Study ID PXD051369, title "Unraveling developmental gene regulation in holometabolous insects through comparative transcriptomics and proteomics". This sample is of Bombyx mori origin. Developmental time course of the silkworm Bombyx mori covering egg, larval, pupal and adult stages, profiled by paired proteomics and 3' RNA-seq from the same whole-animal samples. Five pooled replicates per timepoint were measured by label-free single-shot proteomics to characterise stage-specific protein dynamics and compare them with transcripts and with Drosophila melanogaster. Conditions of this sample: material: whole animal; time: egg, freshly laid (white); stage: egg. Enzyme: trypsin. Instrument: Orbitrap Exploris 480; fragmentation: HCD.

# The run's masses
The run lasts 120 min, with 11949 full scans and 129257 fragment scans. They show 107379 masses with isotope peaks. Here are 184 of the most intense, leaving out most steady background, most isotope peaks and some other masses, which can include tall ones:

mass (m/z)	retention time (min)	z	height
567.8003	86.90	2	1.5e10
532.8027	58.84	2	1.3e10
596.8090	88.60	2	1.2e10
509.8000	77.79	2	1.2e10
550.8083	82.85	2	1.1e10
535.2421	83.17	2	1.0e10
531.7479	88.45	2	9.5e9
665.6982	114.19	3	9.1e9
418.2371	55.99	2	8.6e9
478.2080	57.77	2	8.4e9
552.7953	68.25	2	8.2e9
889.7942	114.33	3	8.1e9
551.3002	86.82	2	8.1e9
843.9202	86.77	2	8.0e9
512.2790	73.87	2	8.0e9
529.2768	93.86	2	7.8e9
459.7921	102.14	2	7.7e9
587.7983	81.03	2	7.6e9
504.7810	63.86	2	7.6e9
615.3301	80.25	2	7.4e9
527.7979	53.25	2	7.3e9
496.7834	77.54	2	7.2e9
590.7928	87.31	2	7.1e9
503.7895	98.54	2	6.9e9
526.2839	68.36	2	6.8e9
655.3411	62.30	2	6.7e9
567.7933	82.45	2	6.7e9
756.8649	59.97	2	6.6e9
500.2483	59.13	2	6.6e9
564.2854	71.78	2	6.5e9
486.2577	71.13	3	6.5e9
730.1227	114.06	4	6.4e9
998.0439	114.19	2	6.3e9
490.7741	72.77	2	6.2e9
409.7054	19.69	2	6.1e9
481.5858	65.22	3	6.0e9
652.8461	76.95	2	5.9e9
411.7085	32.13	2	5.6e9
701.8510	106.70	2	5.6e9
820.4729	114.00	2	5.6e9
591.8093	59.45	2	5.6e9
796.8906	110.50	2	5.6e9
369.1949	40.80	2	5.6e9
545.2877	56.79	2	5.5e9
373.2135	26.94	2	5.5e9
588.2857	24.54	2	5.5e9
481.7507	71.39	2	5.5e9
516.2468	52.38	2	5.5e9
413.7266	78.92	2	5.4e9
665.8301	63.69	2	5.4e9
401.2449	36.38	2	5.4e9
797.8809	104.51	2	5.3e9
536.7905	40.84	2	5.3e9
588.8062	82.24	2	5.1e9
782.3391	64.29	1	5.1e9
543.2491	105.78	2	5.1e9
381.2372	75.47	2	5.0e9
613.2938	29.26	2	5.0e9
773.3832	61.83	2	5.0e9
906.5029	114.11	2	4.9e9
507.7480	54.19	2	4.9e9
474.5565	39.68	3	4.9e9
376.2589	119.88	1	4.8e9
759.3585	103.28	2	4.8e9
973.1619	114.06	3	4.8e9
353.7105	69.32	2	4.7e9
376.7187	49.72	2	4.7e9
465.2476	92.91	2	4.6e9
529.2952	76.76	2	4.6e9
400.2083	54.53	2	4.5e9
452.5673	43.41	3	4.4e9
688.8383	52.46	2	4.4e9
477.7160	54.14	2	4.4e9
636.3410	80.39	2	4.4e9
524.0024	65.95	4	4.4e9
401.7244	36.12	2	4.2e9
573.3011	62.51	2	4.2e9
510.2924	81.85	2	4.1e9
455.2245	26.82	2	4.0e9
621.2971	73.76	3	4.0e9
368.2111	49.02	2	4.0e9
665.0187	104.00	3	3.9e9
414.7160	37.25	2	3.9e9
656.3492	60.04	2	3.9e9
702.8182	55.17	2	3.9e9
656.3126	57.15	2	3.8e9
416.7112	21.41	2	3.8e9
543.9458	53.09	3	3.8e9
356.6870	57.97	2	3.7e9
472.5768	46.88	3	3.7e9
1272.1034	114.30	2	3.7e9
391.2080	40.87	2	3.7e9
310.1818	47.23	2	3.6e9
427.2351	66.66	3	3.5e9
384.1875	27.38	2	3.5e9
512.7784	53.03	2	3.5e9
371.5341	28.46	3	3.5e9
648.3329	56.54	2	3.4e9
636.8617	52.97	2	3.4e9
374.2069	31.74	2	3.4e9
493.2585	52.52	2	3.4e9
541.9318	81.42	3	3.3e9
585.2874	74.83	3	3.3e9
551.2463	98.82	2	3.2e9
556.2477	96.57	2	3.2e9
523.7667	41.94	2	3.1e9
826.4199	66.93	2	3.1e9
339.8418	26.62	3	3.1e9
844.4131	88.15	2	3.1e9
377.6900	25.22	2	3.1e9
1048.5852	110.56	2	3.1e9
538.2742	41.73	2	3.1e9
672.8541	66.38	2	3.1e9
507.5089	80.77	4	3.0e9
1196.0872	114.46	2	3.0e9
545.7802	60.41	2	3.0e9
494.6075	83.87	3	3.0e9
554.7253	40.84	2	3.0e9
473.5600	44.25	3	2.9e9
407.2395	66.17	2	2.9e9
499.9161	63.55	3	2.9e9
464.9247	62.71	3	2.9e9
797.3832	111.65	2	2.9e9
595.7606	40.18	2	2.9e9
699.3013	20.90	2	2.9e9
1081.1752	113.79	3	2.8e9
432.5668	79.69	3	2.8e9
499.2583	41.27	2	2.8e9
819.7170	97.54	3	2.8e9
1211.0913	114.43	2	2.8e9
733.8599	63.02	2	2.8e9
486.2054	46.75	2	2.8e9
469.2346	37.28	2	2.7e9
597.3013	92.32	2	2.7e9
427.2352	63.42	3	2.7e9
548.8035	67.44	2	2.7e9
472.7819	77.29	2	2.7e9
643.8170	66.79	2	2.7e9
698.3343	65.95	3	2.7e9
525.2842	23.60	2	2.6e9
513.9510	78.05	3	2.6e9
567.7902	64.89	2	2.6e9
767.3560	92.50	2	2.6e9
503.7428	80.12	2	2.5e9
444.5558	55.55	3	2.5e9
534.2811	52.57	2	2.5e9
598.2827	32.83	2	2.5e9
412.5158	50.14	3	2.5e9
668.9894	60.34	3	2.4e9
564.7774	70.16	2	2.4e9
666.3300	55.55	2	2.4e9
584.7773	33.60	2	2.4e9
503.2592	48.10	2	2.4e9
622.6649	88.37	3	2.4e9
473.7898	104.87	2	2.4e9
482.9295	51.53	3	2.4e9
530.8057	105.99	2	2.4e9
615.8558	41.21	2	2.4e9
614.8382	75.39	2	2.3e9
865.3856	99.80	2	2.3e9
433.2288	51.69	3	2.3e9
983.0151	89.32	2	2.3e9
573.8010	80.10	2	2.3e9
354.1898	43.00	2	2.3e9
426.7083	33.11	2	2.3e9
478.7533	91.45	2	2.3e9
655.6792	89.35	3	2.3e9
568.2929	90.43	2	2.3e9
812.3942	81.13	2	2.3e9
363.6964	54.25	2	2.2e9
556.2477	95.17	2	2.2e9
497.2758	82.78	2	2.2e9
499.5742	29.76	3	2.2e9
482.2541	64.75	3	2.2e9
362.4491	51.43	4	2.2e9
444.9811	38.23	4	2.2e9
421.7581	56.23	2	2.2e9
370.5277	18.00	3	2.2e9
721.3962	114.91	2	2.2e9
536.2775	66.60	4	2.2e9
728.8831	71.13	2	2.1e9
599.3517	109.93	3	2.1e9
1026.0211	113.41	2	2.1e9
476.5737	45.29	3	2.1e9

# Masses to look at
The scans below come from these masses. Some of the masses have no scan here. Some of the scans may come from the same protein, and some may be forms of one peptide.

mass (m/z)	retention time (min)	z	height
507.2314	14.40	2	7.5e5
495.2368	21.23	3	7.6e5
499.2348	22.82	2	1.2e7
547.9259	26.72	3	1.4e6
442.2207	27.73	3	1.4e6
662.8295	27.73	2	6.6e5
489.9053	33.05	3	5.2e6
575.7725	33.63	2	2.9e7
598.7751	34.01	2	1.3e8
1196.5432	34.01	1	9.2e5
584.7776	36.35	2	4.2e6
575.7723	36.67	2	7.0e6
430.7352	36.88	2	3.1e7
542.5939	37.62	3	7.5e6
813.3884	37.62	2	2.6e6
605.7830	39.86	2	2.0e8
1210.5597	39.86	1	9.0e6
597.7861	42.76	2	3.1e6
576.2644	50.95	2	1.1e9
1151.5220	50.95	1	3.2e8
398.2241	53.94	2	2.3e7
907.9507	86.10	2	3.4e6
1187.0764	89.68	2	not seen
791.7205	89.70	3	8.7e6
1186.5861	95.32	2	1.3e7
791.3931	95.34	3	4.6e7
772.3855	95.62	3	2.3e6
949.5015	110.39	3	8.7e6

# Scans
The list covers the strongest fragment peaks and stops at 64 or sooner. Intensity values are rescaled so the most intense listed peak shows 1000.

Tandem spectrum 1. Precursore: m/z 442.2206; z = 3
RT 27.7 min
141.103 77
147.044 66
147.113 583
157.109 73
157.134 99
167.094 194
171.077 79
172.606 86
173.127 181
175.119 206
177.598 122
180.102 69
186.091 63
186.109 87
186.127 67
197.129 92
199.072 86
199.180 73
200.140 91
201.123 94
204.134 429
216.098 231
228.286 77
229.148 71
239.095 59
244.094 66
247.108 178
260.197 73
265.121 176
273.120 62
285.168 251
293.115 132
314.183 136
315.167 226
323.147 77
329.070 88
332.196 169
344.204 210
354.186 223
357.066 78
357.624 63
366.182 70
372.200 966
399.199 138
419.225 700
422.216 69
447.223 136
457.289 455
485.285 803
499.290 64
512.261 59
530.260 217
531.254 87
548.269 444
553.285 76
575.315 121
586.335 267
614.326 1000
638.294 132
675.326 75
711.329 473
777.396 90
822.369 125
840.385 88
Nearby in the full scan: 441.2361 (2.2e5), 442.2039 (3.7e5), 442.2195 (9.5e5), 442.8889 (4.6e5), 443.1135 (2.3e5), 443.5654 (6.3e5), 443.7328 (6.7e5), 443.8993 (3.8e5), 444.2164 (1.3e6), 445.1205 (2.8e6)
Ranked matches:
- RQSLEYESQGK (prob. 99%)
Explained peaks: y1 = 147.113; int SL-CO = 173.127; b3-H2O++ = 177.598; int SL = 201.123; y2 = 204.134; int QS = 216.098; int EY-CO = 265.121; int SQG = 273.120; b2 = 285.168; int EY = 293.115; y3-H2O = 314.183; y3-NH3 = 315.167; y3 = 332.196; a3 = 344.204; b3-H2O = 354.186; b3 = 372.200; y4 = 419.225; a4 = 457.289; b4 = 485.285; y5-H2O = 530.260; y5 = 548.269; a5 = 586.335; b5 = 614.326; y6 = 711.329; b6 = 777.396; y7-H2O = 822.369

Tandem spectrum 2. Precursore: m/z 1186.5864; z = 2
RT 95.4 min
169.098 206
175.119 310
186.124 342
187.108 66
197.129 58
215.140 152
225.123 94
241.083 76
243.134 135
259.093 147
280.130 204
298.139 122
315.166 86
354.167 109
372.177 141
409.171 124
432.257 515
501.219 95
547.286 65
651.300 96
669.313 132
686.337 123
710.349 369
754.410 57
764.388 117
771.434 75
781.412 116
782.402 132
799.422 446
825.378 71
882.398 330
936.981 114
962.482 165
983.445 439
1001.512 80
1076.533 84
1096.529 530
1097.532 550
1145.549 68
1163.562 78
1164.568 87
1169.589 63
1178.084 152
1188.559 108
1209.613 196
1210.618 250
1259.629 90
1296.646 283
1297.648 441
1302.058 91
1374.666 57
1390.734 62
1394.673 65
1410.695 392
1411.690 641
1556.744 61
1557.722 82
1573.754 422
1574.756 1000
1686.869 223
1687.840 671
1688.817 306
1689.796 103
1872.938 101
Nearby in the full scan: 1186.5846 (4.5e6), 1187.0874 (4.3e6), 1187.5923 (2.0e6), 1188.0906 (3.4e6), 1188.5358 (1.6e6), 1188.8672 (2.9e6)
Ranked matches:
- ELEEK[Carbamidomethyl]LYNSILTGDYDSAVR (prob. 75%)
Explained peaks: y1 = 175.119; a2 = 215.140; b2-H2O = 225.123; int EE-H2O = 241.083; b2 = 243.134; int EE = 259.093; int EK[Carbamidomethyl] = 315.166; b3-H2O = 354.167; b3 = 372.177; y4 = 432.257; b4 = 501.219; y5 = 547.286; b5-NH3 = 669.313; b5 = 686.337; y6 = 710.349; b6-H2O = 781.412; b6-NH3 = 782.402; b6 = 799.422; y7 = 825.378; y8 = 882.398; b7 = 962.482; y9 = 983.445; b8 = 1076.533; y10 = 1096.529; y10 isotope = 1097.532; b9-H2O = 1145.549; b9 = 1163.562; b9 isotope = 1164.568; p-NH3++ = 1178.084; y11 = 1209.613; y11 isotope = 1210.618; b10-NH3 = 1259.629; y12 = 1296.646; y12 isotope = 1297.648; y13 = 1410.695; y13 isotope = 1411.690; y14 = 1573.754

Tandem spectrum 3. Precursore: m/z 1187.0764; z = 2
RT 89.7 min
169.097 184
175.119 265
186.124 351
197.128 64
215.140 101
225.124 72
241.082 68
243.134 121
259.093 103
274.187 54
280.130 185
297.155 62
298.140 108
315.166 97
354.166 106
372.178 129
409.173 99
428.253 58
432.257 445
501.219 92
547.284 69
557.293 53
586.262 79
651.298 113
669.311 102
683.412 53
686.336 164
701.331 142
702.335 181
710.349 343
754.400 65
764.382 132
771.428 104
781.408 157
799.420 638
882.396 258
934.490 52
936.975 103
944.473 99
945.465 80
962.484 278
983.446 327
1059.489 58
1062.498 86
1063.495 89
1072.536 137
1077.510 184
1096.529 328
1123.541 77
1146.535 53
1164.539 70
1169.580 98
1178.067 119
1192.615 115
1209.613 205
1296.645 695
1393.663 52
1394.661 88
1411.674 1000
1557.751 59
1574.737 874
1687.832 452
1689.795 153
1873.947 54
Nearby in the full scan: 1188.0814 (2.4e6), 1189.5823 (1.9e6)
Ranked matches:
- ELEEK[Carboxymethyl]LYNSILTGDYDSAVR (prob. 75%)
Explained peaks: y1 = 175.119; a2 = 215.140; b2-H2O = 225.124; b2 = 243.134; y2 = 274.187; int NSI-H2O = 297.155; int NSI = 315.166; b3-H2O = 354.166; b3 = 372.178; int NSIL = 428.253; y4 = 432.257; b4 = 501.219; y5 = 547.284; b5-H2O = 669.311; y6 = 710.349; y8 = 882.396; y16++ = 936.975; b7-H2O = 945.465; y9 = 983.446; b8 = 1077.510; y10 = 1096.529; b9-H2O = 1146.535; b9 = 1164.539; p-H2O++ = 1178.067; y11 = 1209.613; y12 = 1296.645; y13-NH3 = 1393.663; y13-NH3 isotope = 1394.661

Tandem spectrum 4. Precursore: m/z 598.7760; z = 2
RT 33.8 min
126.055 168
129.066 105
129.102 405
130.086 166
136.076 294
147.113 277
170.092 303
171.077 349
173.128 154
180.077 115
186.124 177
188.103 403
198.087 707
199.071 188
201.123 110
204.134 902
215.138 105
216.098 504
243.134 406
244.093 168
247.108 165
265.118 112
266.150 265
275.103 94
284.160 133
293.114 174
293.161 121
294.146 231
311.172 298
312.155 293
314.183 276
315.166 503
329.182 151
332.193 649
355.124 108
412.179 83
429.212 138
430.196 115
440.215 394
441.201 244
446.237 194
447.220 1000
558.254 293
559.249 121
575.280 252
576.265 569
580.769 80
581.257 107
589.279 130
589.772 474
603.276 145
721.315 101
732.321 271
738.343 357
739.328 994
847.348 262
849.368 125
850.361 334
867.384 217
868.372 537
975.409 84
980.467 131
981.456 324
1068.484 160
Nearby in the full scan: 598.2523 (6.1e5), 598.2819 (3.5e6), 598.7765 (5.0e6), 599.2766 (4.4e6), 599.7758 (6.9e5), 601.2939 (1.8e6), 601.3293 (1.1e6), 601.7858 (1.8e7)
Relative to scan 1, the neutral mass is about 128.10 Da lighter. Shared peaks include scan 1's y1, y2 and y3.
Ranked matches:
- QSLEYES[Formyl]QGK (prob. 90%)
Explained peaks: y1-H2O = 129.102; y1-NH3 = 130.086; immonium Y = 136.076; y1 = 147.113; int SL-CO = 173.128; y2-H2O = 186.124; a2 = 188.103; b2-H2O = 198.087; b2-NH3 = 199.071; int SL = 201.123; y2 = 204.134; int LE-CO = 215.138; b2 = 216.098; int LE = 243.134; int S[Formyl]Q = 244.093; int EY-CO = 265.118; int EY-H2O = 275.103; int EY = 293.114; b3-H2O = 311.172; b3-NH3 = 312.155; y3-H2O = 314.183; y3-NH3 = 315.166; b3 = 329.182; y3 = 332.193; y4-H2O = 429.212; y4-NH3 = 430.196; b4-H2O = 440.215; b4-NH3 = 441.201; y4 = 447.220; y5-H2O = 558.254; y5 = 576.265; p-H2O++ = 589.772; b5-H2O = 603.276; y6-H2O = 721.315; b6-H2O = 732.321; y6 = 739.328; b7-H2O = 847.348; y7-H2O = 850.361; y7 = 868.372; b8-H2O = 975.409; y8 = 981.456; y9 = 1068.484

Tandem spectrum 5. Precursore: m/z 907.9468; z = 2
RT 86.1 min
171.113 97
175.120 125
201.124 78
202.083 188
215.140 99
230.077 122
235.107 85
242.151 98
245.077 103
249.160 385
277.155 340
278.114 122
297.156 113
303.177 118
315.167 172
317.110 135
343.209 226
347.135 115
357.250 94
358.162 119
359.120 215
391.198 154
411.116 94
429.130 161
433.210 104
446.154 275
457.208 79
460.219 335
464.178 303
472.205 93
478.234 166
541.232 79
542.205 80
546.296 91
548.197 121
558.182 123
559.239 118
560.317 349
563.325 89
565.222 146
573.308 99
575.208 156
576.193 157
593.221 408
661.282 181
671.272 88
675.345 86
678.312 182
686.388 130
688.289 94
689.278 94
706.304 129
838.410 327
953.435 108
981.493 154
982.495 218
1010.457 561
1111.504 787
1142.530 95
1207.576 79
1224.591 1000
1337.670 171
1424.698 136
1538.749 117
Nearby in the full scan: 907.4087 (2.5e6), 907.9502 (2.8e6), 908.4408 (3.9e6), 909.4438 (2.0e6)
Ranked matches:
- LYNSILTGDYDSAVRQ (prob. 99%)
Explained peaks: int AV = 171.113; int SI = 201.124; int NS = 202.083; int LT = 215.140; a2 = 249.160; b2 = 277.155; int YN = 278.114; int NSI-H2O = 297.156; y2 = 303.177; int NSI = 315.167; b3 = 391.198; b4-H2O = 460.219; b4 = 478.234; y5 = 560.317; b5-H2O = 573.308; y6 = 675.345; b6-H2O = 686.388; y7 = 838.410; y8 = 953.435; y9 = 1010.457; y10 = 1111.504; y11 = 1224.591; y12 = 1337.670; y13 = 1424.698; y14 = 1538.749

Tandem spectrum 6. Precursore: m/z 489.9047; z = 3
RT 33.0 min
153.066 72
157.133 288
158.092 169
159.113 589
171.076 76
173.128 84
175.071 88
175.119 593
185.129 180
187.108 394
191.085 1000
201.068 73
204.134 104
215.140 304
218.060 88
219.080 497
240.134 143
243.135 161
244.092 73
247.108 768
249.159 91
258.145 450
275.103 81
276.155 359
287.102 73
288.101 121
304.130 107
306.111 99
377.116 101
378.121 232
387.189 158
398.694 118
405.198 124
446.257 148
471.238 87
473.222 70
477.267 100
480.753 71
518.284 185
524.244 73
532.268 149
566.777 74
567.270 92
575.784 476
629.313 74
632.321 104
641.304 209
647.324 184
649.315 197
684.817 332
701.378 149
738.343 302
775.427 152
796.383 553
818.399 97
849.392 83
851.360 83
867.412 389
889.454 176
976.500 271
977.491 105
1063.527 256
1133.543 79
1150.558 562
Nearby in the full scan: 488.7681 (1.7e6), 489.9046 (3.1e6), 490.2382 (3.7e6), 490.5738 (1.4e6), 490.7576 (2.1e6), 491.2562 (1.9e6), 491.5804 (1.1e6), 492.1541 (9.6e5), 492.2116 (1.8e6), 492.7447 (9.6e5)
Ranked matches:
- VSMSSSNKELEEK (prob. 99%)
Explained peaks: a2 = 159.113; b2 = 187.108; y2-H2O = 258.145; y2 = 276.155; int SMS-H2O = 288.101; int SMS = 306.111; y3-H2O = 387.189; y3 = 405.198; y4 = 518.284; b10++ = 532.268; y10-H2O++ = 566.777; y10-NH3++ = 567.270; y10++ = 575.784; y5-H2O = 629.313; y11++ = 641.304; y5 = 647.324; y12++ = 684.817; y6 = 775.427; y7 = 889.454; y8 = 976.500; b10 = 1063.527; y10-NH3 = 1133.543; y10 = 1150.558

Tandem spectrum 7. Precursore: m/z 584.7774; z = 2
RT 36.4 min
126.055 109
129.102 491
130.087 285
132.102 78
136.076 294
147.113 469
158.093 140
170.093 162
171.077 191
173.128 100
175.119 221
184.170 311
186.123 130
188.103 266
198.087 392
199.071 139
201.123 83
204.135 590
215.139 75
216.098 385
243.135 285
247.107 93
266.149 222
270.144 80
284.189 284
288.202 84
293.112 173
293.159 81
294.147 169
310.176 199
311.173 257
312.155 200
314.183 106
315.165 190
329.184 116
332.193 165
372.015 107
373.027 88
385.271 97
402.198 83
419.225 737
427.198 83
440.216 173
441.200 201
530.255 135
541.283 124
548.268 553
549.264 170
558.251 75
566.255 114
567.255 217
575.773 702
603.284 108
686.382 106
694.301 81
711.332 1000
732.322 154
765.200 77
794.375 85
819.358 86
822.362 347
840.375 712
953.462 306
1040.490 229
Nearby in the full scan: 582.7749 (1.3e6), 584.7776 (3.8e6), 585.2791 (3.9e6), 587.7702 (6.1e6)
Compared with scan 4, the neutral mass is about 28.00 Da lighter. The peaks in common include scan 4's b2, b3, y1, y2 and y3. Moved by the same mass: that scan's y4 to 419.225, y5 to 548.268, y6 to 711.332, y7 to 840.375, y8 to 953.462.
Ranked matches:
- QSLEYESQGK (prob. 99%)
Explained peaks: y1-H2O = 129.102; y1-NH3 = 130.087; immonium Y = 136.076; y1 = 147.113; int SL-CO = 173.128; y2-H2O = 186.123; a2 = 188.103; b2-H2O = 198.087; b2-NH3 = 199.071; int SL = 201.123; y2 = 204.135; int LE-CO = 215.139; b2 = 216.098; int LE = 243.135; int EY = 293.112; b3-H2O = 311.173; b3-NH3 = 312.155; y3-H2O = 314.183; y3-NH3 = 315.165; b3 = 329.184; y3 = 332.193; y4-NH3 = 402.198; y4 = 419.225; b4-H2O = 440.216; b4-NH3 = 441.200; y5-H2O = 530.255; y5 = 548.268; p-H2O++ = 575.773; b5-H2O = 603.284; y6-NH3 = 694.301; y6 = 711.332; b6-H2O = 732.322; b7-H2O = 819.358; y7-H2O = 822.362; y7 = 840.375; y8 = 953.462; y9 = 1040.490

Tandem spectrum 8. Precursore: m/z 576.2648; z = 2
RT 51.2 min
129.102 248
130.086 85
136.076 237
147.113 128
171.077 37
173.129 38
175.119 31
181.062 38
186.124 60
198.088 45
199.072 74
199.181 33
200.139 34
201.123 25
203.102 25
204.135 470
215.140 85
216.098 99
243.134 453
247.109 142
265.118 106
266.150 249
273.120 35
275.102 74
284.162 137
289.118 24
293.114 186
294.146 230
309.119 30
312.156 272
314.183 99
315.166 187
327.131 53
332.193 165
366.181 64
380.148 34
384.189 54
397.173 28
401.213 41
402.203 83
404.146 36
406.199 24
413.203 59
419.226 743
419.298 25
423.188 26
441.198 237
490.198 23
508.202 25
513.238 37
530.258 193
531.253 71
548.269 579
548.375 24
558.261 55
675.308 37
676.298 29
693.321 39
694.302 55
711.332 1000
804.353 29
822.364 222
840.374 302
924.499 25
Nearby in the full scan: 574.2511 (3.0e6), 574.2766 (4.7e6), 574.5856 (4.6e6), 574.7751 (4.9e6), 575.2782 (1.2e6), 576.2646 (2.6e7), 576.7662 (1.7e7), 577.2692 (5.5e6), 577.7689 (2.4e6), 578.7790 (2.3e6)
Compared with scan 7, the neutral mass is about 17.03 Da lighter. Recurring here: scan 7's y1, y2, y3, y4, y5, y6 and y7. Shifted by that mass: that scan's b2 to 199.072, b3 to 312.156.
Ranked matches:
- [Gln->pyro-Glu]-QSLEYESQGK (prob. 99%)
Explained peaks: y1-H2O = 129.102; y1-NH3 = 130.086; immonium Y = 136.076; y1 = 147.113; a2 = 171.077; int SL-CO = 173.129; b2-H2O = 181.062; y2-H2O = 186.124; int SQ-H2O = 198.088; b2 = 199.072; int SL = 201.123; y2 = 204.135; int LE-CO = 215.140; int SQ = 216.098; int LE = 243.134; int EY-CO = 265.118; int SQG = 273.120; int EY-H2O = 275.102; a3 = 284.162; int EY = 293.114; b3-H2O = 294.146; b3 = 312.156; y3-H2O = 314.183; y3-NH3 = 315.166; y3 = 332.193; int YES = 380.148; y4-H2O = 401.213; y4-NH3 = 402.203; int LEY = 406.199; a4 = 413.203; y4 = 419.226; b4-H2O = 423.188; b4 = 441.198; int YESQ = 508.202; y5-H2O = 530.258; y5 = 548.269; y6-H2O = 693.321; y6-NH3 = 694.302; y6 = 711.332; y7-H2O = 822.364; y7 = 840.374

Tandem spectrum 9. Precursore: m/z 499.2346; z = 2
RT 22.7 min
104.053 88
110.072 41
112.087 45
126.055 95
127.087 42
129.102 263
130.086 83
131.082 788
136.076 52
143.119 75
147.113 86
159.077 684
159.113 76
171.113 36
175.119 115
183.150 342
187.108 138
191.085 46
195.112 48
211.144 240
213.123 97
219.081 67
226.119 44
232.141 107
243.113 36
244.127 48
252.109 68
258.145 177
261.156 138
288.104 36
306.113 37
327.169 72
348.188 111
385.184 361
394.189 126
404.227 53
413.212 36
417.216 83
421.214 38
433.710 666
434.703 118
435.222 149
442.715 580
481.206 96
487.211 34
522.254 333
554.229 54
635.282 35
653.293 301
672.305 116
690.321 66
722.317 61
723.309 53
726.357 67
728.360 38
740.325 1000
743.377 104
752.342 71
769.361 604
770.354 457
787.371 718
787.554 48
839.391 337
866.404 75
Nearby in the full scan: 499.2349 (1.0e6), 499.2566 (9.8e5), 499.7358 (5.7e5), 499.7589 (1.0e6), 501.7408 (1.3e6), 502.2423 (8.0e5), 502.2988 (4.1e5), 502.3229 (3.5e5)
Ranked matches:
- SAVSMSSSNK (prob. 99%)
Explained peaks: immonium M = 104.053; y1-H2O = 129.102; y1-NH3 = 130.086; a2 = 131.082; int AV-CO = 143.119; y1 = 147.113; b2 = 159.077; int VS-CO = 159.113; int AV = 171.113; int VS = 187.108; int SM-CO = 191.085; int SM = 219.081; y2-NH3 = 244.127; b3 = 258.145; y2 = 261.156; int SMS-H2O = 288.104; int SMS = 306.113; b4-H2O = 327.169; y3 = 348.188; y4 = 435.222; y5 = 522.254; y6-H2O = 635.282; y6 = 653.293; y7-H2O = 722.317; y7 = 740.325; y8 = 839.391

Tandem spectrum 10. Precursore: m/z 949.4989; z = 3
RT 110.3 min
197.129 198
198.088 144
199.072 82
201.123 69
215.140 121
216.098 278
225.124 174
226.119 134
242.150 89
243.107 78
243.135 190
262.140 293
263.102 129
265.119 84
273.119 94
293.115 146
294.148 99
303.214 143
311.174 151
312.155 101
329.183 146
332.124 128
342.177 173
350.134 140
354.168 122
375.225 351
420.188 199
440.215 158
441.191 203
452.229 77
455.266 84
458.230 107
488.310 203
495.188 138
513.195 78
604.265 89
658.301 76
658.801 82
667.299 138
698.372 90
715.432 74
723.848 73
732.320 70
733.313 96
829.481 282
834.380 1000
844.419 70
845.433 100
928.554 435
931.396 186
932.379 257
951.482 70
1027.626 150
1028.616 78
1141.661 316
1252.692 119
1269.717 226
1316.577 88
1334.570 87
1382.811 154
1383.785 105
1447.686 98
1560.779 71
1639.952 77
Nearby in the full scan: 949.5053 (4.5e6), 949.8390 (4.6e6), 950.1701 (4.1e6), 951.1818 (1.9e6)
Ranked matches:
- QSLEYESQGK[Carbamidomethyl]GSIIQNVVNNLIIDK (prob. 70%)
Explained peaks: b2-H2O = 198.088; b2-NH3 = 199.072; int SL = 201.123; int LE-CO = 215.140; b2 = 216.098; int LE-H2O = 225.124; int IQ = 242.150; int LE = 243.135; y2 = 262.140; int EY-CO = 265.119; int SQG = 273.119; int EY = 293.115; b3-H2O = 311.174; b3-NH3 = 312.155; b3 = 329.183; int QNV = 342.177; y3 = 375.225; b4-H2O = 440.215; b4-NH3 = 441.191; int IQNV = 455.266; b4 = 458.230; y4 = 488.310; b5-NH3 = 604.265; b12-H2O++ = 667.299; y6 = 715.432; b13-H2O++ = 723.848; b6-H2O = 732.320; b6-NH3 = 733.313; y7 = 829.481; b15-H2O++ = 844.419; y8 = 928.554; b17-NH3++ = 951.482; y9 = 1027.626; y10 = 1141.661; y11-NH3 = 1252.692; y11 = 1269.717; b12-NH3 = 1334.570; y12 = 1382.811; b13-NH3 = 1447.686; b14-NH3 = 1560.779; y15 = 1639.952

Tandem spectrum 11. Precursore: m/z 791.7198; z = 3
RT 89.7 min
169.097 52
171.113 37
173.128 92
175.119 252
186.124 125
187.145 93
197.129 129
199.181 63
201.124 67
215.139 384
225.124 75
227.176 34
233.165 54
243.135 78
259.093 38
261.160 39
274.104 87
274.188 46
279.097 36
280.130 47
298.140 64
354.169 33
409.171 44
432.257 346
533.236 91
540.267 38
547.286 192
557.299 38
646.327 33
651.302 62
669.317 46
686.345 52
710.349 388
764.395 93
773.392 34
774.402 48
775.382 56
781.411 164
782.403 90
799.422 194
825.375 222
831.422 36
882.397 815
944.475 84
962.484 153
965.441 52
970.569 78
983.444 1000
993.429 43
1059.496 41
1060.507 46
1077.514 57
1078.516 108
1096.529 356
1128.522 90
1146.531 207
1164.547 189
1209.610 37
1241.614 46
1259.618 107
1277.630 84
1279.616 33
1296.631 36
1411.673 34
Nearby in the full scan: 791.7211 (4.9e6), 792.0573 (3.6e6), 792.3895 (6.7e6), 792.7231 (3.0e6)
Ranked matches:
- ELEEK[Carboxymethyl]LYNSILTGDYDSAVR (prob. 70%)
Explained peaks: int AV = 171.113; int SI-CO = 173.128; y1 = 175.119; int IL-CO = 199.181; int SI = 201.124; a2 = 215.139; b2-H2O = 225.124; int IL = 227.176; b2 = 243.135; int EE = 259.093; int TGD = 274.104; y2 = 274.188; int DY = 279.097; b3-H2O = 354.169; y4 = 432.257; y5 = 547.286; b5-H2O = 669.317; y6 = 710.349; y7 = 825.375; y8 = 882.397; y9-H2O = 965.441; y9 = 983.444; b8-H2O = 1059.496; b8-H2O isotope = 1060.507; b8 = 1077.514; y10-H2O = 1078.516; y10 = 1096.529; b9-H2O = 1146.531; b9 = 1164.547; y11 = 1209.610; b10-H2O = 1259.618; b10 = 1277.630; y12-NH3 = 1279.616

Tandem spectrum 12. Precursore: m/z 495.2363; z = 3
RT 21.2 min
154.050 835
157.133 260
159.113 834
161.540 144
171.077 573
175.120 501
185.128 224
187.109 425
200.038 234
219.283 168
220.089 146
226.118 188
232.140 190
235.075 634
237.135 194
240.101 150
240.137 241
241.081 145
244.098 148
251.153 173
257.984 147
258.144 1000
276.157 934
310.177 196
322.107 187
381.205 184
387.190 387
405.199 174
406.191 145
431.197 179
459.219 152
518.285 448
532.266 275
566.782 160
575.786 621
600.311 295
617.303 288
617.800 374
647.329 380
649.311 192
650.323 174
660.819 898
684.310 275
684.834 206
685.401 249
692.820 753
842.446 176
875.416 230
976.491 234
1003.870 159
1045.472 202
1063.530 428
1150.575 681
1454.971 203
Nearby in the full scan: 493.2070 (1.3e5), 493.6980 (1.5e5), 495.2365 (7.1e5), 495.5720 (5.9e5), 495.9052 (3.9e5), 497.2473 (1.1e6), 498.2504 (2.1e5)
Relative to scan 6, the neutral mass is about 15.99 Da heavier. The peaks in common include that scan's b2, y2, y3, y4, y5, y8, y10 and y10++. Shifted by that mass, divided by the ion's charge: scan 6's y11++ to 649.311, y12++ to 692.820.
Ranked matches:
- VSM[Oxidation]SSSNKELEEK (prob. 99%)
Explained peaks: a2 = 159.113; b2 = 187.109; int SM[Oxidation] = 235.075; y2-H2O = 258.144; y2 = 276.157; int SM[Oxidation]S = 322.107; y3-H2O = 387.190; y3 = 405.199; int SNKE = 459.219; y4 = 518.285; y9++ = 532.266; y10-H2O++ = 566.782; y10++ = 575.786; y11-CH4SO++ = 617.303; y11-CH4SO++ isotope = 617.800; y5 = 647.329; y11++ = 649.311; y12-CH4SO++ = 660.819; y12-NH3++ = 684.310; y12++ = 692.820; y8 = 976.491; y9 = 1063.530; y10 = 1150.575

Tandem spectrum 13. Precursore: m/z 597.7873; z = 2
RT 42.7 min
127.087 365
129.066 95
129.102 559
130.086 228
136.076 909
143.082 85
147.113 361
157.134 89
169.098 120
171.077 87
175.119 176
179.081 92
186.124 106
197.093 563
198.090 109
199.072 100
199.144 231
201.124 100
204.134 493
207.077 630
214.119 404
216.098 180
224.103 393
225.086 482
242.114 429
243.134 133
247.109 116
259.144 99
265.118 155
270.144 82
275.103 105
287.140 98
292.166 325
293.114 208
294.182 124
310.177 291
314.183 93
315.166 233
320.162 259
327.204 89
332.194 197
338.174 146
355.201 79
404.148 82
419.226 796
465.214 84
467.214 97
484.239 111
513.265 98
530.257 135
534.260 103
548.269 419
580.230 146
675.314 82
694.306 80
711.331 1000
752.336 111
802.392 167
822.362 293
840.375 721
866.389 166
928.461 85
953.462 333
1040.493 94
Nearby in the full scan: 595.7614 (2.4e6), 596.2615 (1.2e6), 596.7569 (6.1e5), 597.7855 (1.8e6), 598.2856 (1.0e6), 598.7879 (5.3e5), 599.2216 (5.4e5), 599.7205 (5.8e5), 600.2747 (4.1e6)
Relative to scan 7, this peptide measures about 26.02 Da heavier. Recurring here: that scan's y2, y3, y4, y5, y6, y7, y8 and y9. Shifted by that mass: that scan's b2 to 242.114, b3 to 355.201.
Ranked matches:
- [Delta:H(2)C(2)]-QSLEYESQGK (prob. 90%)
Explained peaks: a1 = 127.087; y1-H2O = 129.102; y1-NH3 = 130.086; immonium Y = 136.076; y1 = 147.113; y2-H2O = 186.124; int SL = 201.124; y2 = 204.134; a2 = 214.119; int SQ = 216.098; b2-H2O = 224.103; b2-NH3 = 225.086; b2 = 242.114; int LE = 243.134; int EY-CO = 265.118; int EY-H2O = 275.103; int EY = 293.114; y3-H2O = 314.183; y3-NH3 = 315.166; a3 = 327.204; y3 = 332.194; b3-NH3 = 338.174; b3 = 355.201; y4 = 419.226; b4-NH3 = 467.214; b4 = 484.239; y5-H2O = 530.257; y5 = 548.269; y6-NH3 = 694.306; y6 = 711.331; y7-H2O = 822.362; y7 = 840.375; y8 = 953.462; y9 = 1040.493

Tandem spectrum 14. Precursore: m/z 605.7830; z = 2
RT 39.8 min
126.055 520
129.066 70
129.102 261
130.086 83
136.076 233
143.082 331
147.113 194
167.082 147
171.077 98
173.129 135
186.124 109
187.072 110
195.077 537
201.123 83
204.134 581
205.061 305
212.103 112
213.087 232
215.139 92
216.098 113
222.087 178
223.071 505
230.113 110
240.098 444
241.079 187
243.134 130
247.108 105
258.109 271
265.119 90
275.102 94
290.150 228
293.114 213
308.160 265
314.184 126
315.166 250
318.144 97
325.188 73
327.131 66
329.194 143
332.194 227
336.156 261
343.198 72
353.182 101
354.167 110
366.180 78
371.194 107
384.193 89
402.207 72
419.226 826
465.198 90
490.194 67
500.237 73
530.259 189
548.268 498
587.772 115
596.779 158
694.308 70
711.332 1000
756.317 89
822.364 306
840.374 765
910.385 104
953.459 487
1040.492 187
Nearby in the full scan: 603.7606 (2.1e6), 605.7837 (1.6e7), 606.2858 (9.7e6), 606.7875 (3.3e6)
Compared with scan 7, the neutral mass is about 42.01 Da heavier. Recurring here: that scan's y2, y3, y4, y5, y6, y7, y8 and y9. Moved by the same mass: that scan's b2 to 258.109, b3 to 371.194.
Ranked matches:
- [Acetyl]-QSLEYESQGK (prob. 90%)
Explained peaks: y1-H2O = 129.102; y1-NH3 = 130.086; immonium Y = 136.076; a1 = 143.082; y1 = 147.113; b1 = 171.077; int SL-CO = 173.129; y2-H2O = 186.124; int SL = 201.123; y2 = 204.134; int LE-CO = 215.139; int SQ = 216.098; a2 = 230.113; b2-H2O = 240.098; b2-NH3 = 241.079; int LE = 243.134; b2 = 258.109; int EY-CO = 265.119; int EY-H2O = 275.102; int EY = 293.114; y3-H2O = 314.184; y3-NH3 = 315.166; y3 = 332.194; a3 = 343.198; b3-H2O = 353.182; b3-NH3 = 354.167; b3 = 371.194; y4 = 419.226; b4 = 500.237; y5-H2O = 530.259; y5 = 548.268; p-H2O++ = 596.779; y6-NH3 = 694.308; y6 = 711.332; y7-H2O = 822.364; y7 = 840.374; y8 = 953.459; y9 = 1040.492

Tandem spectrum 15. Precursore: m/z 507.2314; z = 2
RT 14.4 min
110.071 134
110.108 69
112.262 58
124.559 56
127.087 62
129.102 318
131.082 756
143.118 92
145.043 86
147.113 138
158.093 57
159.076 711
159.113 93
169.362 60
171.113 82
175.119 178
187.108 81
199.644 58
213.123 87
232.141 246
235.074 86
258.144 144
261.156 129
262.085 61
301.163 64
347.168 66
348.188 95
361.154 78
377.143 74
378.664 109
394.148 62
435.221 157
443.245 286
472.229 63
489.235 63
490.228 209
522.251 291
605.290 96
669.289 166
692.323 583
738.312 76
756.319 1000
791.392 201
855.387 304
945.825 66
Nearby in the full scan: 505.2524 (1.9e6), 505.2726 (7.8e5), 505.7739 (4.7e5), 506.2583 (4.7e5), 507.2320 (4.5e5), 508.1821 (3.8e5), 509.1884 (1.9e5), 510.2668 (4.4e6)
Relative to scan 9, this peptide measures about 15.99 Da heavier. Recurring here: scan 9's b2, b3, y1, y2, y3, y4 and y5. Moved by the same mass: scan 9's y6 to 669.289, y7 to 756.319, y8 to 855.387.
Ranked matches:
- SAVSM[Oxidation]SSSNK (prob. 99%)
Explained peaks: y1-H2O = 129.102; a2 = 131.082; int AV-CO = 143.118; y1 = 147.113; b2 = 159.076; int VS-CO = 159.113; int AV = 171.113; int VS = 187.108; int SM[Oxidation] = 235.074; b3 = 258.144; y2 = 261.156; y3 = 348.188; y7++ = 378.664; y4 = 435.221; y5 = 522.251; y6-CH4SO = 605.290; y6 = 669.289; y7-CH4SO = 692.323; y7-H2O = 738.312; y7 = 756.319; y8-CH4SO = 791.392; y8 = 855.387

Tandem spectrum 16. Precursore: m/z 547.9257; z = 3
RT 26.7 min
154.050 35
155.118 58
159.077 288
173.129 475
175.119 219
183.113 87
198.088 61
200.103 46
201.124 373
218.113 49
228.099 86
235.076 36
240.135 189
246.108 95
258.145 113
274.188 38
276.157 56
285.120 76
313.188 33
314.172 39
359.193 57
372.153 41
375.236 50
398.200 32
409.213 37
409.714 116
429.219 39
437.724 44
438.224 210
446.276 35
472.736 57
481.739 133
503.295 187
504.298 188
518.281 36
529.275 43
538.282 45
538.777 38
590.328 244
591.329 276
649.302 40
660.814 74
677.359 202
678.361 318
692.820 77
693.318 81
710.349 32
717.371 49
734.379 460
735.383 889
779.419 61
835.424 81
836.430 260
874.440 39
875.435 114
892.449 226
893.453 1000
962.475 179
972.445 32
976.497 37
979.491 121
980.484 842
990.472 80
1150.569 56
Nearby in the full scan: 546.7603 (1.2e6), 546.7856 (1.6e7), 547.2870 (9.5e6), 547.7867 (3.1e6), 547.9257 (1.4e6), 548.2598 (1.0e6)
Compared with scan 12, the neutral mass is about 158.07 Da heavier. Recurring here: scan 12's y2, y4, y8, y10, y11++ and y12++.
Ranked matches:
- SAVSM[Oxidation]SSSNKELEEK (prob. 80%)
Explained peaks: b2 = 159.077; b3-H2O = 240.135; b3 = 258.145; y2 = 276.157; y4 = 518.281; y11++ = 649.302; y12++ = 692.820; y12++ isotope = 693.318; y8 = 976.497; y10 = 1150.569

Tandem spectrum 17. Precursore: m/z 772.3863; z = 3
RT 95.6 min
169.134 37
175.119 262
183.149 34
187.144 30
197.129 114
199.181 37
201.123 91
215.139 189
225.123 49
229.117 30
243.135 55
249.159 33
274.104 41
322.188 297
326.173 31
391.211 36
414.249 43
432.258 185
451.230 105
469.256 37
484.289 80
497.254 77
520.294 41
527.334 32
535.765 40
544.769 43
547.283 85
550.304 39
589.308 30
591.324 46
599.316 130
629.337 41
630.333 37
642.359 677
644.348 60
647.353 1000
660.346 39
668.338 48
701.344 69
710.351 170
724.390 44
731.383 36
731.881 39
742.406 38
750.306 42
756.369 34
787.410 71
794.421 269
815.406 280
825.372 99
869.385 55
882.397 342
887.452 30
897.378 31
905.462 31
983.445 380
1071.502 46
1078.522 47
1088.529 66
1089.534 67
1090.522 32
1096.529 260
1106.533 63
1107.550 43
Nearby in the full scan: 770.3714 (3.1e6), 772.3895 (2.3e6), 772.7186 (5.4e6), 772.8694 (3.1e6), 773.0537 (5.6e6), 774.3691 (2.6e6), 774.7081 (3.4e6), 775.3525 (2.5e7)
Ranked matches:
- ELEEKLYNSILTGDYDSAVR (prob. 99%)
Explained peaks: y1 = 175.119; a2 = 215.139; b2-H2O = 225.123; b2 = 243.135; int TGD = 274.104; y4-H2O = 414.249; y4 = 432.258; b9-H2O++ = 544.769; y5 = 547.283; y6 = 710.351; b6-H2O = 724.390; b6 = 742.406; y7 = 825.372; y8 = 882.397; b7-H2O = 887.452; b7 = 905.462; y9 = 983.445; y10-H2O = 1078.522; b9-H2O = 1088.529; b9-H2O isotope = 1089.534; y10 = 1096.529; b9 = 1106.533

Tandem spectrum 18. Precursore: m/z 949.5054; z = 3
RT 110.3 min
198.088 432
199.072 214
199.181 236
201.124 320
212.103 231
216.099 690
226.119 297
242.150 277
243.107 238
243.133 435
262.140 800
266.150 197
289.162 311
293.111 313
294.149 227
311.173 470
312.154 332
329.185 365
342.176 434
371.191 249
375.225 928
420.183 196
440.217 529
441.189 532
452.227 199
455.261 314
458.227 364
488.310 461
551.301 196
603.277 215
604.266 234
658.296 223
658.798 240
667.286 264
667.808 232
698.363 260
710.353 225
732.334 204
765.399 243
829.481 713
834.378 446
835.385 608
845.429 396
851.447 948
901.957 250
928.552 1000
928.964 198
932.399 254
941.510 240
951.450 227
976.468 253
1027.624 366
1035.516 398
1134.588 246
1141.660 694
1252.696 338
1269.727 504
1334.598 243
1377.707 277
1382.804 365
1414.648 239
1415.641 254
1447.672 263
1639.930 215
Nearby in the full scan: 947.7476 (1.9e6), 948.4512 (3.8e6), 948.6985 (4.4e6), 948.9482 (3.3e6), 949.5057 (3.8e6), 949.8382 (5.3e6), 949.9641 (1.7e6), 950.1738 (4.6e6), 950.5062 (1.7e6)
Ranked matches:
- QSLEYESQGK[Carbamidomethyl]GSIIQNVVNNLIIDK (prob. 70%)
Explained peaks: b2-H2O = 198.088; b2-NH3 = 199.072; int SL = 201.124; b2 = 216.099; int IQ = 242.150; int LE = 243.133; y2 = 262.140; b3-H2O = 311.173; b3-NH3 = 312.154; b3 = 329.185; int QNV = 342.176; y3 = 375.225; b4-H2O = 440.217; int IQNV = 455.261; b4 = 458.227; y4 = 488.310; b5-H2O = 603.277; b5-NH3 = 604.266; y7 = 829.481; y8 = 928.552; y9 = 1027.624; y10 = 1141.660; y11-NH3 = 1252.696; y11 = 1269.727; b12-NH3 = 1334.598; y12 = 1382.804; b13-NH3 = 1447.672; y15 = 1639.930

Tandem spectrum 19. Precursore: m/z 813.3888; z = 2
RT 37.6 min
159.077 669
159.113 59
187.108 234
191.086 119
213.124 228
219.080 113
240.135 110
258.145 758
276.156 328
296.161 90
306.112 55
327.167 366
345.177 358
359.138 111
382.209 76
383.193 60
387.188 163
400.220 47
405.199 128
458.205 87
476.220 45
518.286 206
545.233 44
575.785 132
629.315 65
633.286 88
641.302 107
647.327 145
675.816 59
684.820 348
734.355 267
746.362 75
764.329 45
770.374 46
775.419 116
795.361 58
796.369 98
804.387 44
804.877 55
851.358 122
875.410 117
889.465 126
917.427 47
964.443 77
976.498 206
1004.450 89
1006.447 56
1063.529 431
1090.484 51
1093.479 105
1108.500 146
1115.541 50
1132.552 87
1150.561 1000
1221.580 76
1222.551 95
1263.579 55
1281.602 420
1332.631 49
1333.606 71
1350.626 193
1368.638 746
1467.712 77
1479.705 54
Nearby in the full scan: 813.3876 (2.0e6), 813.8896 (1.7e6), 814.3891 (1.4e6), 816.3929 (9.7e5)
Relative to scan 6, the neutral mass is about 158.07 Da heavier. The peaks in common include that scan's y5, y6, y7, y8, y10, y10++, y11++ and y12++. Moved by the same mass: scan 6's b2 to 345.177 (b4 here), b10 to 1221.580 (b12 here).
Ranked matches:
- SAVSMSSSNKELEEK (prob. 99%)
Explained peaks: b2 = 159.077; int VS-CO = 159.113; int VS = 187.108; int SM-CO = 191.086; int SM = 219.080; b3-H2O = 240.135; b3 = 258.145; y2 = 276.156; int SMS = 306.112; b4-H2O = 327.167; b4 = 345.177; y3-H2O = 387.188; y3 = 405.199; b5-H2O = 458.205; b5 = 476.220; y4 = 518.286; y10++ = 575.785; y5-H2O = 629.315; y11++ = 641.302; y5 = 647.327; b13++ = 675.816; y12++ = 684.820; y13++ = 734.355; y6 = 775.419; p-H2O++ = 804.387; p-NH3++ = 804.877; b9 = 851.358; y7 = 889.465; y8 = 976.498; y9 = 1063.529; b11-H2O = 1090.484; b11 = 1108.500; y10-H2O = 1132.552; y10 = 1150.561; b12 = 1221.580; y11 = 1281.602; b13-NH3 = 1333.606; b13 = 1350.626; y12 = 1368.638; y13 = 1467.712

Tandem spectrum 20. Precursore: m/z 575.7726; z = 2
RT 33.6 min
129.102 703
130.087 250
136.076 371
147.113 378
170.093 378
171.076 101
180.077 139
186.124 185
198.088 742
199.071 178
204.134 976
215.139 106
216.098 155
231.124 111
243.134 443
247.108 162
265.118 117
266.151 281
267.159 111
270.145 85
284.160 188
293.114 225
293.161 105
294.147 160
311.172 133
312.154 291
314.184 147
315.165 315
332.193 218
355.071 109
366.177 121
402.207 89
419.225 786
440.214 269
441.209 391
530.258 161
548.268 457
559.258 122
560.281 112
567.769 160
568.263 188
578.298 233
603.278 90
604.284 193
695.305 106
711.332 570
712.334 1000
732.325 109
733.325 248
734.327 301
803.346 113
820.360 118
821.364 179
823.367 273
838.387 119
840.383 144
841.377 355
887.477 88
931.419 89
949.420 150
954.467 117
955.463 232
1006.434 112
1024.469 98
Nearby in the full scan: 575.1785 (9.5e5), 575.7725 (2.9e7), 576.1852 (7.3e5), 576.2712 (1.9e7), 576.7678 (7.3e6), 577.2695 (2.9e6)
Relative to scan 7, the neutral mass is about 18.01 Da lighter. The peaks in common include that scan's y1, y2, y3, y4, y5 and y6. Shifted by that mass: scan 7's b2 to 198.088, b3 to 311.172.
Ranked matches:
- QS[Dehydrated]LEYESQGK (prob. 75%)
Explained peaks: y1-H2O = 129.102; y1-NH3 = 130.087; immonium Y = 136.076; y1 = 147.113; a2 = 170.093; b2-H2O = 180.077; y2-H2O = 186.124; b2 = 198.088; y2 = 204.134; int LE-CO = 215.139; int SQ = 216.098; int LE = 243.134; int EY-CO = 265.118; int EY = 293.114; b3-H2O = 293.161; b3-NH3 = 294.147; b3 = 311.172; int S[Dehydrated]LE = 312.154; y3-H2O = 314.184; y3-NH3 = 315.165; y3 = 332.193; y4 = 419.225; b4 = 440.214; y5-H2O = 530.258; y5 = 548.268; b5 = 603.278; y6 = 711.332; b6 = 732.325

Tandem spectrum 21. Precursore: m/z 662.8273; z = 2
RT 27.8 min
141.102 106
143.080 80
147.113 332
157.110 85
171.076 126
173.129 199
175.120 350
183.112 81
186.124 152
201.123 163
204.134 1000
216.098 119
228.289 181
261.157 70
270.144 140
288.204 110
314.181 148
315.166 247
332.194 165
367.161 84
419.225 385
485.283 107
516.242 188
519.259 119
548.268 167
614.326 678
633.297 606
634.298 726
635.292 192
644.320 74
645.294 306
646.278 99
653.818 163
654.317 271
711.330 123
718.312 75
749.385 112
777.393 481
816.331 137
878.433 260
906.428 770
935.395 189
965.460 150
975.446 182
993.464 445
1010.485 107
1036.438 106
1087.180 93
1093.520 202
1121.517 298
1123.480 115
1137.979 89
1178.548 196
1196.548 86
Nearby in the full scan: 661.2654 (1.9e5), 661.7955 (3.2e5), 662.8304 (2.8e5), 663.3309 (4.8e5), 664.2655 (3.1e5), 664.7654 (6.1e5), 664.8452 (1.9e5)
Same neutral mass as scan 1, at another charge and at about the same time. Shared peaks include that scan's b5, b6, y1, y2, y3, y4, y5 and y6.
Ranked matches:
- RQSLEYESQGK (prob. 99%)
Explained peaks: y1 = 147.113; int SL-CO = 173.129; int SL-H2O = 183.112; y2-H2O = 186.124; int SL = 201.123; y2 = 204.134; int QS = 216.098; y3-H2O = 314.181; y3-NH3 = 315.166; y3 = 332.194; y4 = 419.225; b4 = 485.283; y5 = 548.268; b5 = 614.326; p-H2O++ = 653.818; p-NH3++ = 654.317; y6 = 711.330; b6 = 777.393; a7 = 878.433; b7 = 906.428; b8-H2O = 975.446; b8 = 993.464; a9 = 1093.520; b9 = 1121.517; b10 = 1178.548

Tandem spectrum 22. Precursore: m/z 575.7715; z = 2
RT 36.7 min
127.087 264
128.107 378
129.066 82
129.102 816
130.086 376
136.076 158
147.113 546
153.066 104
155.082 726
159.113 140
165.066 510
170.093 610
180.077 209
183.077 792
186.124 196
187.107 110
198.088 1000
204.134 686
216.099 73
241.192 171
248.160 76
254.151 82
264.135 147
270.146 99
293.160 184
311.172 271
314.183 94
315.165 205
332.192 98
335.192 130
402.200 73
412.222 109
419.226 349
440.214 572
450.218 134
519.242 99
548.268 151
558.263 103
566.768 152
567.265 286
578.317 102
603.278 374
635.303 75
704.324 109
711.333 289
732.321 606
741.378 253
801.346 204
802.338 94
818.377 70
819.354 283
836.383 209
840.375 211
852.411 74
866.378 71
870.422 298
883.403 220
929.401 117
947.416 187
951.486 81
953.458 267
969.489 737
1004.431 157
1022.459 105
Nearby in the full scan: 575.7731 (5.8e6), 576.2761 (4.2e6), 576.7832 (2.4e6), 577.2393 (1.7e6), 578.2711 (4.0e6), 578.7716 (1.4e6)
Against scan 7, this peptide measures about 18.01 Da lighter. The peaks in common include that scan's y1, y2, y3, y4, y5, y6, y7 and y8. Shifted by that mass: scan 7's b2 to 198.088, b3 to 311.172.
Ranked matches:
- QS[Dehydrated]LEYESQGK (prob. 90%)
Explained peaks: y1-H2O = 129.102; y1-NH3 = 130.086; immonium Y = 136.076; y1 = 147.113; a2 = 170.093; b2-H2O = 180.077; y2-H2O = 186.124; y2-NH3 = 187.107; b2 = 198.088; y2 = 204.134; int SQ = 216.099; b3-H2O = 293.160; b3 = 311.172; y3-H2O = 314.183; y3-NH3 = 315.165; y3 = 332.192; y4-NH3 = 402.200; a4 = 412.222; y4 = 419.226; b4 = 440.214; y5 = 548.268; p-H2O++ = 566.768; p-NH3++ = 567.265; b5 = 603.278; a6 = 704.324; y6 = 711.333; b6 = 732.321; b7-H2O = 801.346; b7 = 819.354; y7 = 840.375; b8-H2O = 929.401; b8 = 947.416; y8 = 953.458; b9 = 1004.431

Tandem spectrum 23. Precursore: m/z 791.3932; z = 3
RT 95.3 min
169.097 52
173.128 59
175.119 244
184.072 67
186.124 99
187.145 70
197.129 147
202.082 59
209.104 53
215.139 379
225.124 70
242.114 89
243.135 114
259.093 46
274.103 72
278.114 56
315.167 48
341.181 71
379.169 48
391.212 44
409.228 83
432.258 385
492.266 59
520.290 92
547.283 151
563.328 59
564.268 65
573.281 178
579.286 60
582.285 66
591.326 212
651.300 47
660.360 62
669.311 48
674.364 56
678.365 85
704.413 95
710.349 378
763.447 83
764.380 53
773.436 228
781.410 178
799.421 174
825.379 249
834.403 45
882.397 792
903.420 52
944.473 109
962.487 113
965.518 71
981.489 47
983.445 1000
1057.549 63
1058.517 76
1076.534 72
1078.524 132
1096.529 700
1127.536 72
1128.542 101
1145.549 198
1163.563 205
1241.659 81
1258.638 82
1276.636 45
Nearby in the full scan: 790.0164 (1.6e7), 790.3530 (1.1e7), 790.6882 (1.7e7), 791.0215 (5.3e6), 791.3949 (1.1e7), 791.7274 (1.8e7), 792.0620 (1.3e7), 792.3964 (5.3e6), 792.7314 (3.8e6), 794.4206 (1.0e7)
Compared with scan 17, the neutral mass is about 57.02 Da heavier. Recurring here: that scan's y1, y4, y5, y6, y7, y8, y9 and y10. Moved by the same mass: that scan's b6 to 799.421, b7 to 962.487, b9 to 1163.563.
Ranked matches:
- ELEEK[Carbamidomethyl]LYNSILTGDYDSAVR (prob. 65%)
Explained peaks: y1 = 175.119; int NS-H2O = 184.072; int NS = 202.082; a2 = 215.139; b2-H2O = 225.124; b2 = 243.135; int EE = 259.093; int TGD = 274.103; int YN = 278.114; int EK[Carbamidomethyl] = 315.167; b6-H2O++ = 391.212; y4 = 432.258; y5 = 547.283; b9-H2O++ = 573.281; b9++ = 582.285; b5-NH3 = 669.311; y6 = 710.349; b6-H2O = 781.410; b6 = 799.421; y7 = 825.379; y8 = 882.397; b7-H2O = 944.473; b7 = 962.487; y9 = 983.445; b8-H2O = 1058.517; b8 = 1076.534; y10-H2O = 1078.524; y10 = 1096.529; b9-H2O = 1145.549; b9 = 1163.563; b10-H2O = 1258.638; b10 = 1276.636

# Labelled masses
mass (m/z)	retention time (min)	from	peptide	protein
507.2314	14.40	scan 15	SAVSM[Oxidation]SSSNK	Low molecular mass lipoprotein PBMHPC-23 (P09338)
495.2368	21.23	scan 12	VSM[Oxidation]SSSNKELEEK	Low molecular mass lipoprotein PBMHPC-23 (P09338)
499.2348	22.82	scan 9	SAVSMSSSNK	Low molecular mass lipoprotein PBMHPC-23 (P09338)
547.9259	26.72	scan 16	SAVSM[Oxidation]SSSNKELEEK (uncertain)	Low molecular mass lipoprotein PBMHPC-23 (P09338), if the peptide is right
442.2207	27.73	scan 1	RQSLEYESQGK	Low molecular mass lipoprotein PBMHPC-23 (P09338)
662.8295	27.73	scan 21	RQSLEYESQGK	Low molecular mass lipoprotein PBMHPC-23 (P09338)
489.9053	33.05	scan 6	VSMSSSNKELEEK	Low molecular mass lipoprotein PBMHPC-23 (P09338)
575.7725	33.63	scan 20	QS[Dehydrated]LEYESQGK (uncertain)	Low molecular mass lipoprotein PBMHPC-23 (P09338), if the peptide is right
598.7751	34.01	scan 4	QSLEYES[Formyl]QGK	Low molecular mass lipoprotein PBMHPC-23 (P09338)
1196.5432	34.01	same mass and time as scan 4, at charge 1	QSLEYES[Formyl]QGK	Low molecular mass lipoprotein PBMHPC-23 (P09338)
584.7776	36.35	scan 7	QSLEYESQGK	Low molecular mass lipoprotein PBMHPC-23 (P09338)
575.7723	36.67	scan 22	QS[Dehydrated]LEYESQGK	Low molecular mass lipoprotein PBMHPC-23 (P09338)
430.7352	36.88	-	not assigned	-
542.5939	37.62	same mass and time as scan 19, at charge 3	SAVSMSSSNKELEEK	Low molecular mass lipoprotein PBMHPC-23 (P09338)
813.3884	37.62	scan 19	SAVSMSSSNKELEEK	Low molecular mass lipoprotein PBMHPC-23 (P09338)
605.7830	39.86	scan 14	[Acetyl]-QSLEYESQGK	Low molecular mass lipoprotein PBMHPC-23 (P09338)
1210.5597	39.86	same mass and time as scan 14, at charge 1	[Acetyl]-QSLEYESQGK	Low molecular mass lipoprotein PBMHPC-23 (P09338)
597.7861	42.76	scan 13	[Delta:H(2)C(2)]-QSLEYESQGK	Low molecular mass lipoprotein PBMHPC-23 (P09338)
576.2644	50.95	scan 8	[Gln->pyro-Glu]-QSLEYESQGK	Low molecular mass lipoprotein PBMHPC-23 (P09338)
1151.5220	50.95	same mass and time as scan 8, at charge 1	[Gln->pyro-Glu]-QSLEYESQGK	Low molecular mass lipoprotein PBMHPC-23 (P09338)
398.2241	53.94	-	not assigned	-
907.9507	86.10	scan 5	LYNSILTGDYDSAVRQ	Low molecular mass lipoprotein PBMHPC-23 (P09338) (or a close relative)
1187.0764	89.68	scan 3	ELEEK[Carboxymethyl]LYNSILTGDYDSAVR (uncertain)	Low molecular mass lipoprotein PBMHPC-23 (P09338) (or a close relative), if the peptide is right
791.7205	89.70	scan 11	ELEEK[Carboxymethyl]LYNSILTGDYDSAVR (uncertain)	Low molecular mass lipoprotein PBMHPC-23 (P09338) (or a close relative), if the peptide is right
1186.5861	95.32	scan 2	ELEEK[Carbamidomethyl]LYNSILTGDYDSAVR (uncertain)	Low molecular mass lipoprotein PBMHPC-23 (P09338) (or a close relative), if the peptide is right
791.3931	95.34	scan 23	ELEEK[Carbamidomethyl]LYNSILTGDYDSAVR (uncertain)	Low molecular mass lipoprotein PBMHPC-23 (P09338) (or a close relative), if the peptide is right
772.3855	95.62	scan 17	ELEEKLYNSILTGDYDSAVR	Low molecular mass lipoprotein PBMHPC-23 (P09338) (or a close relative)
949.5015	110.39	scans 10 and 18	QSLEYESQGK[Carbamidomethyl]GSIIQNVVNNLIIDK (uncertain)	Low molecular mass lipoprotein PBMHPC-23 (P09338), if the peptide is right

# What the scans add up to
- Scans 1, 4, 5, 6, 7, 8, 9, 12, 13, 14, 15, 17, 19, 21 and 22: 7 peptides of Low molecular mass lipoprotein PBMHPC-23 (P09338). These scans cover residues 22-61 of its 264 residues. 2 of the peptides could also come from a close relative. Scans 2, 3, 10, 11, 16, 18, 20 and 23 may belong here too.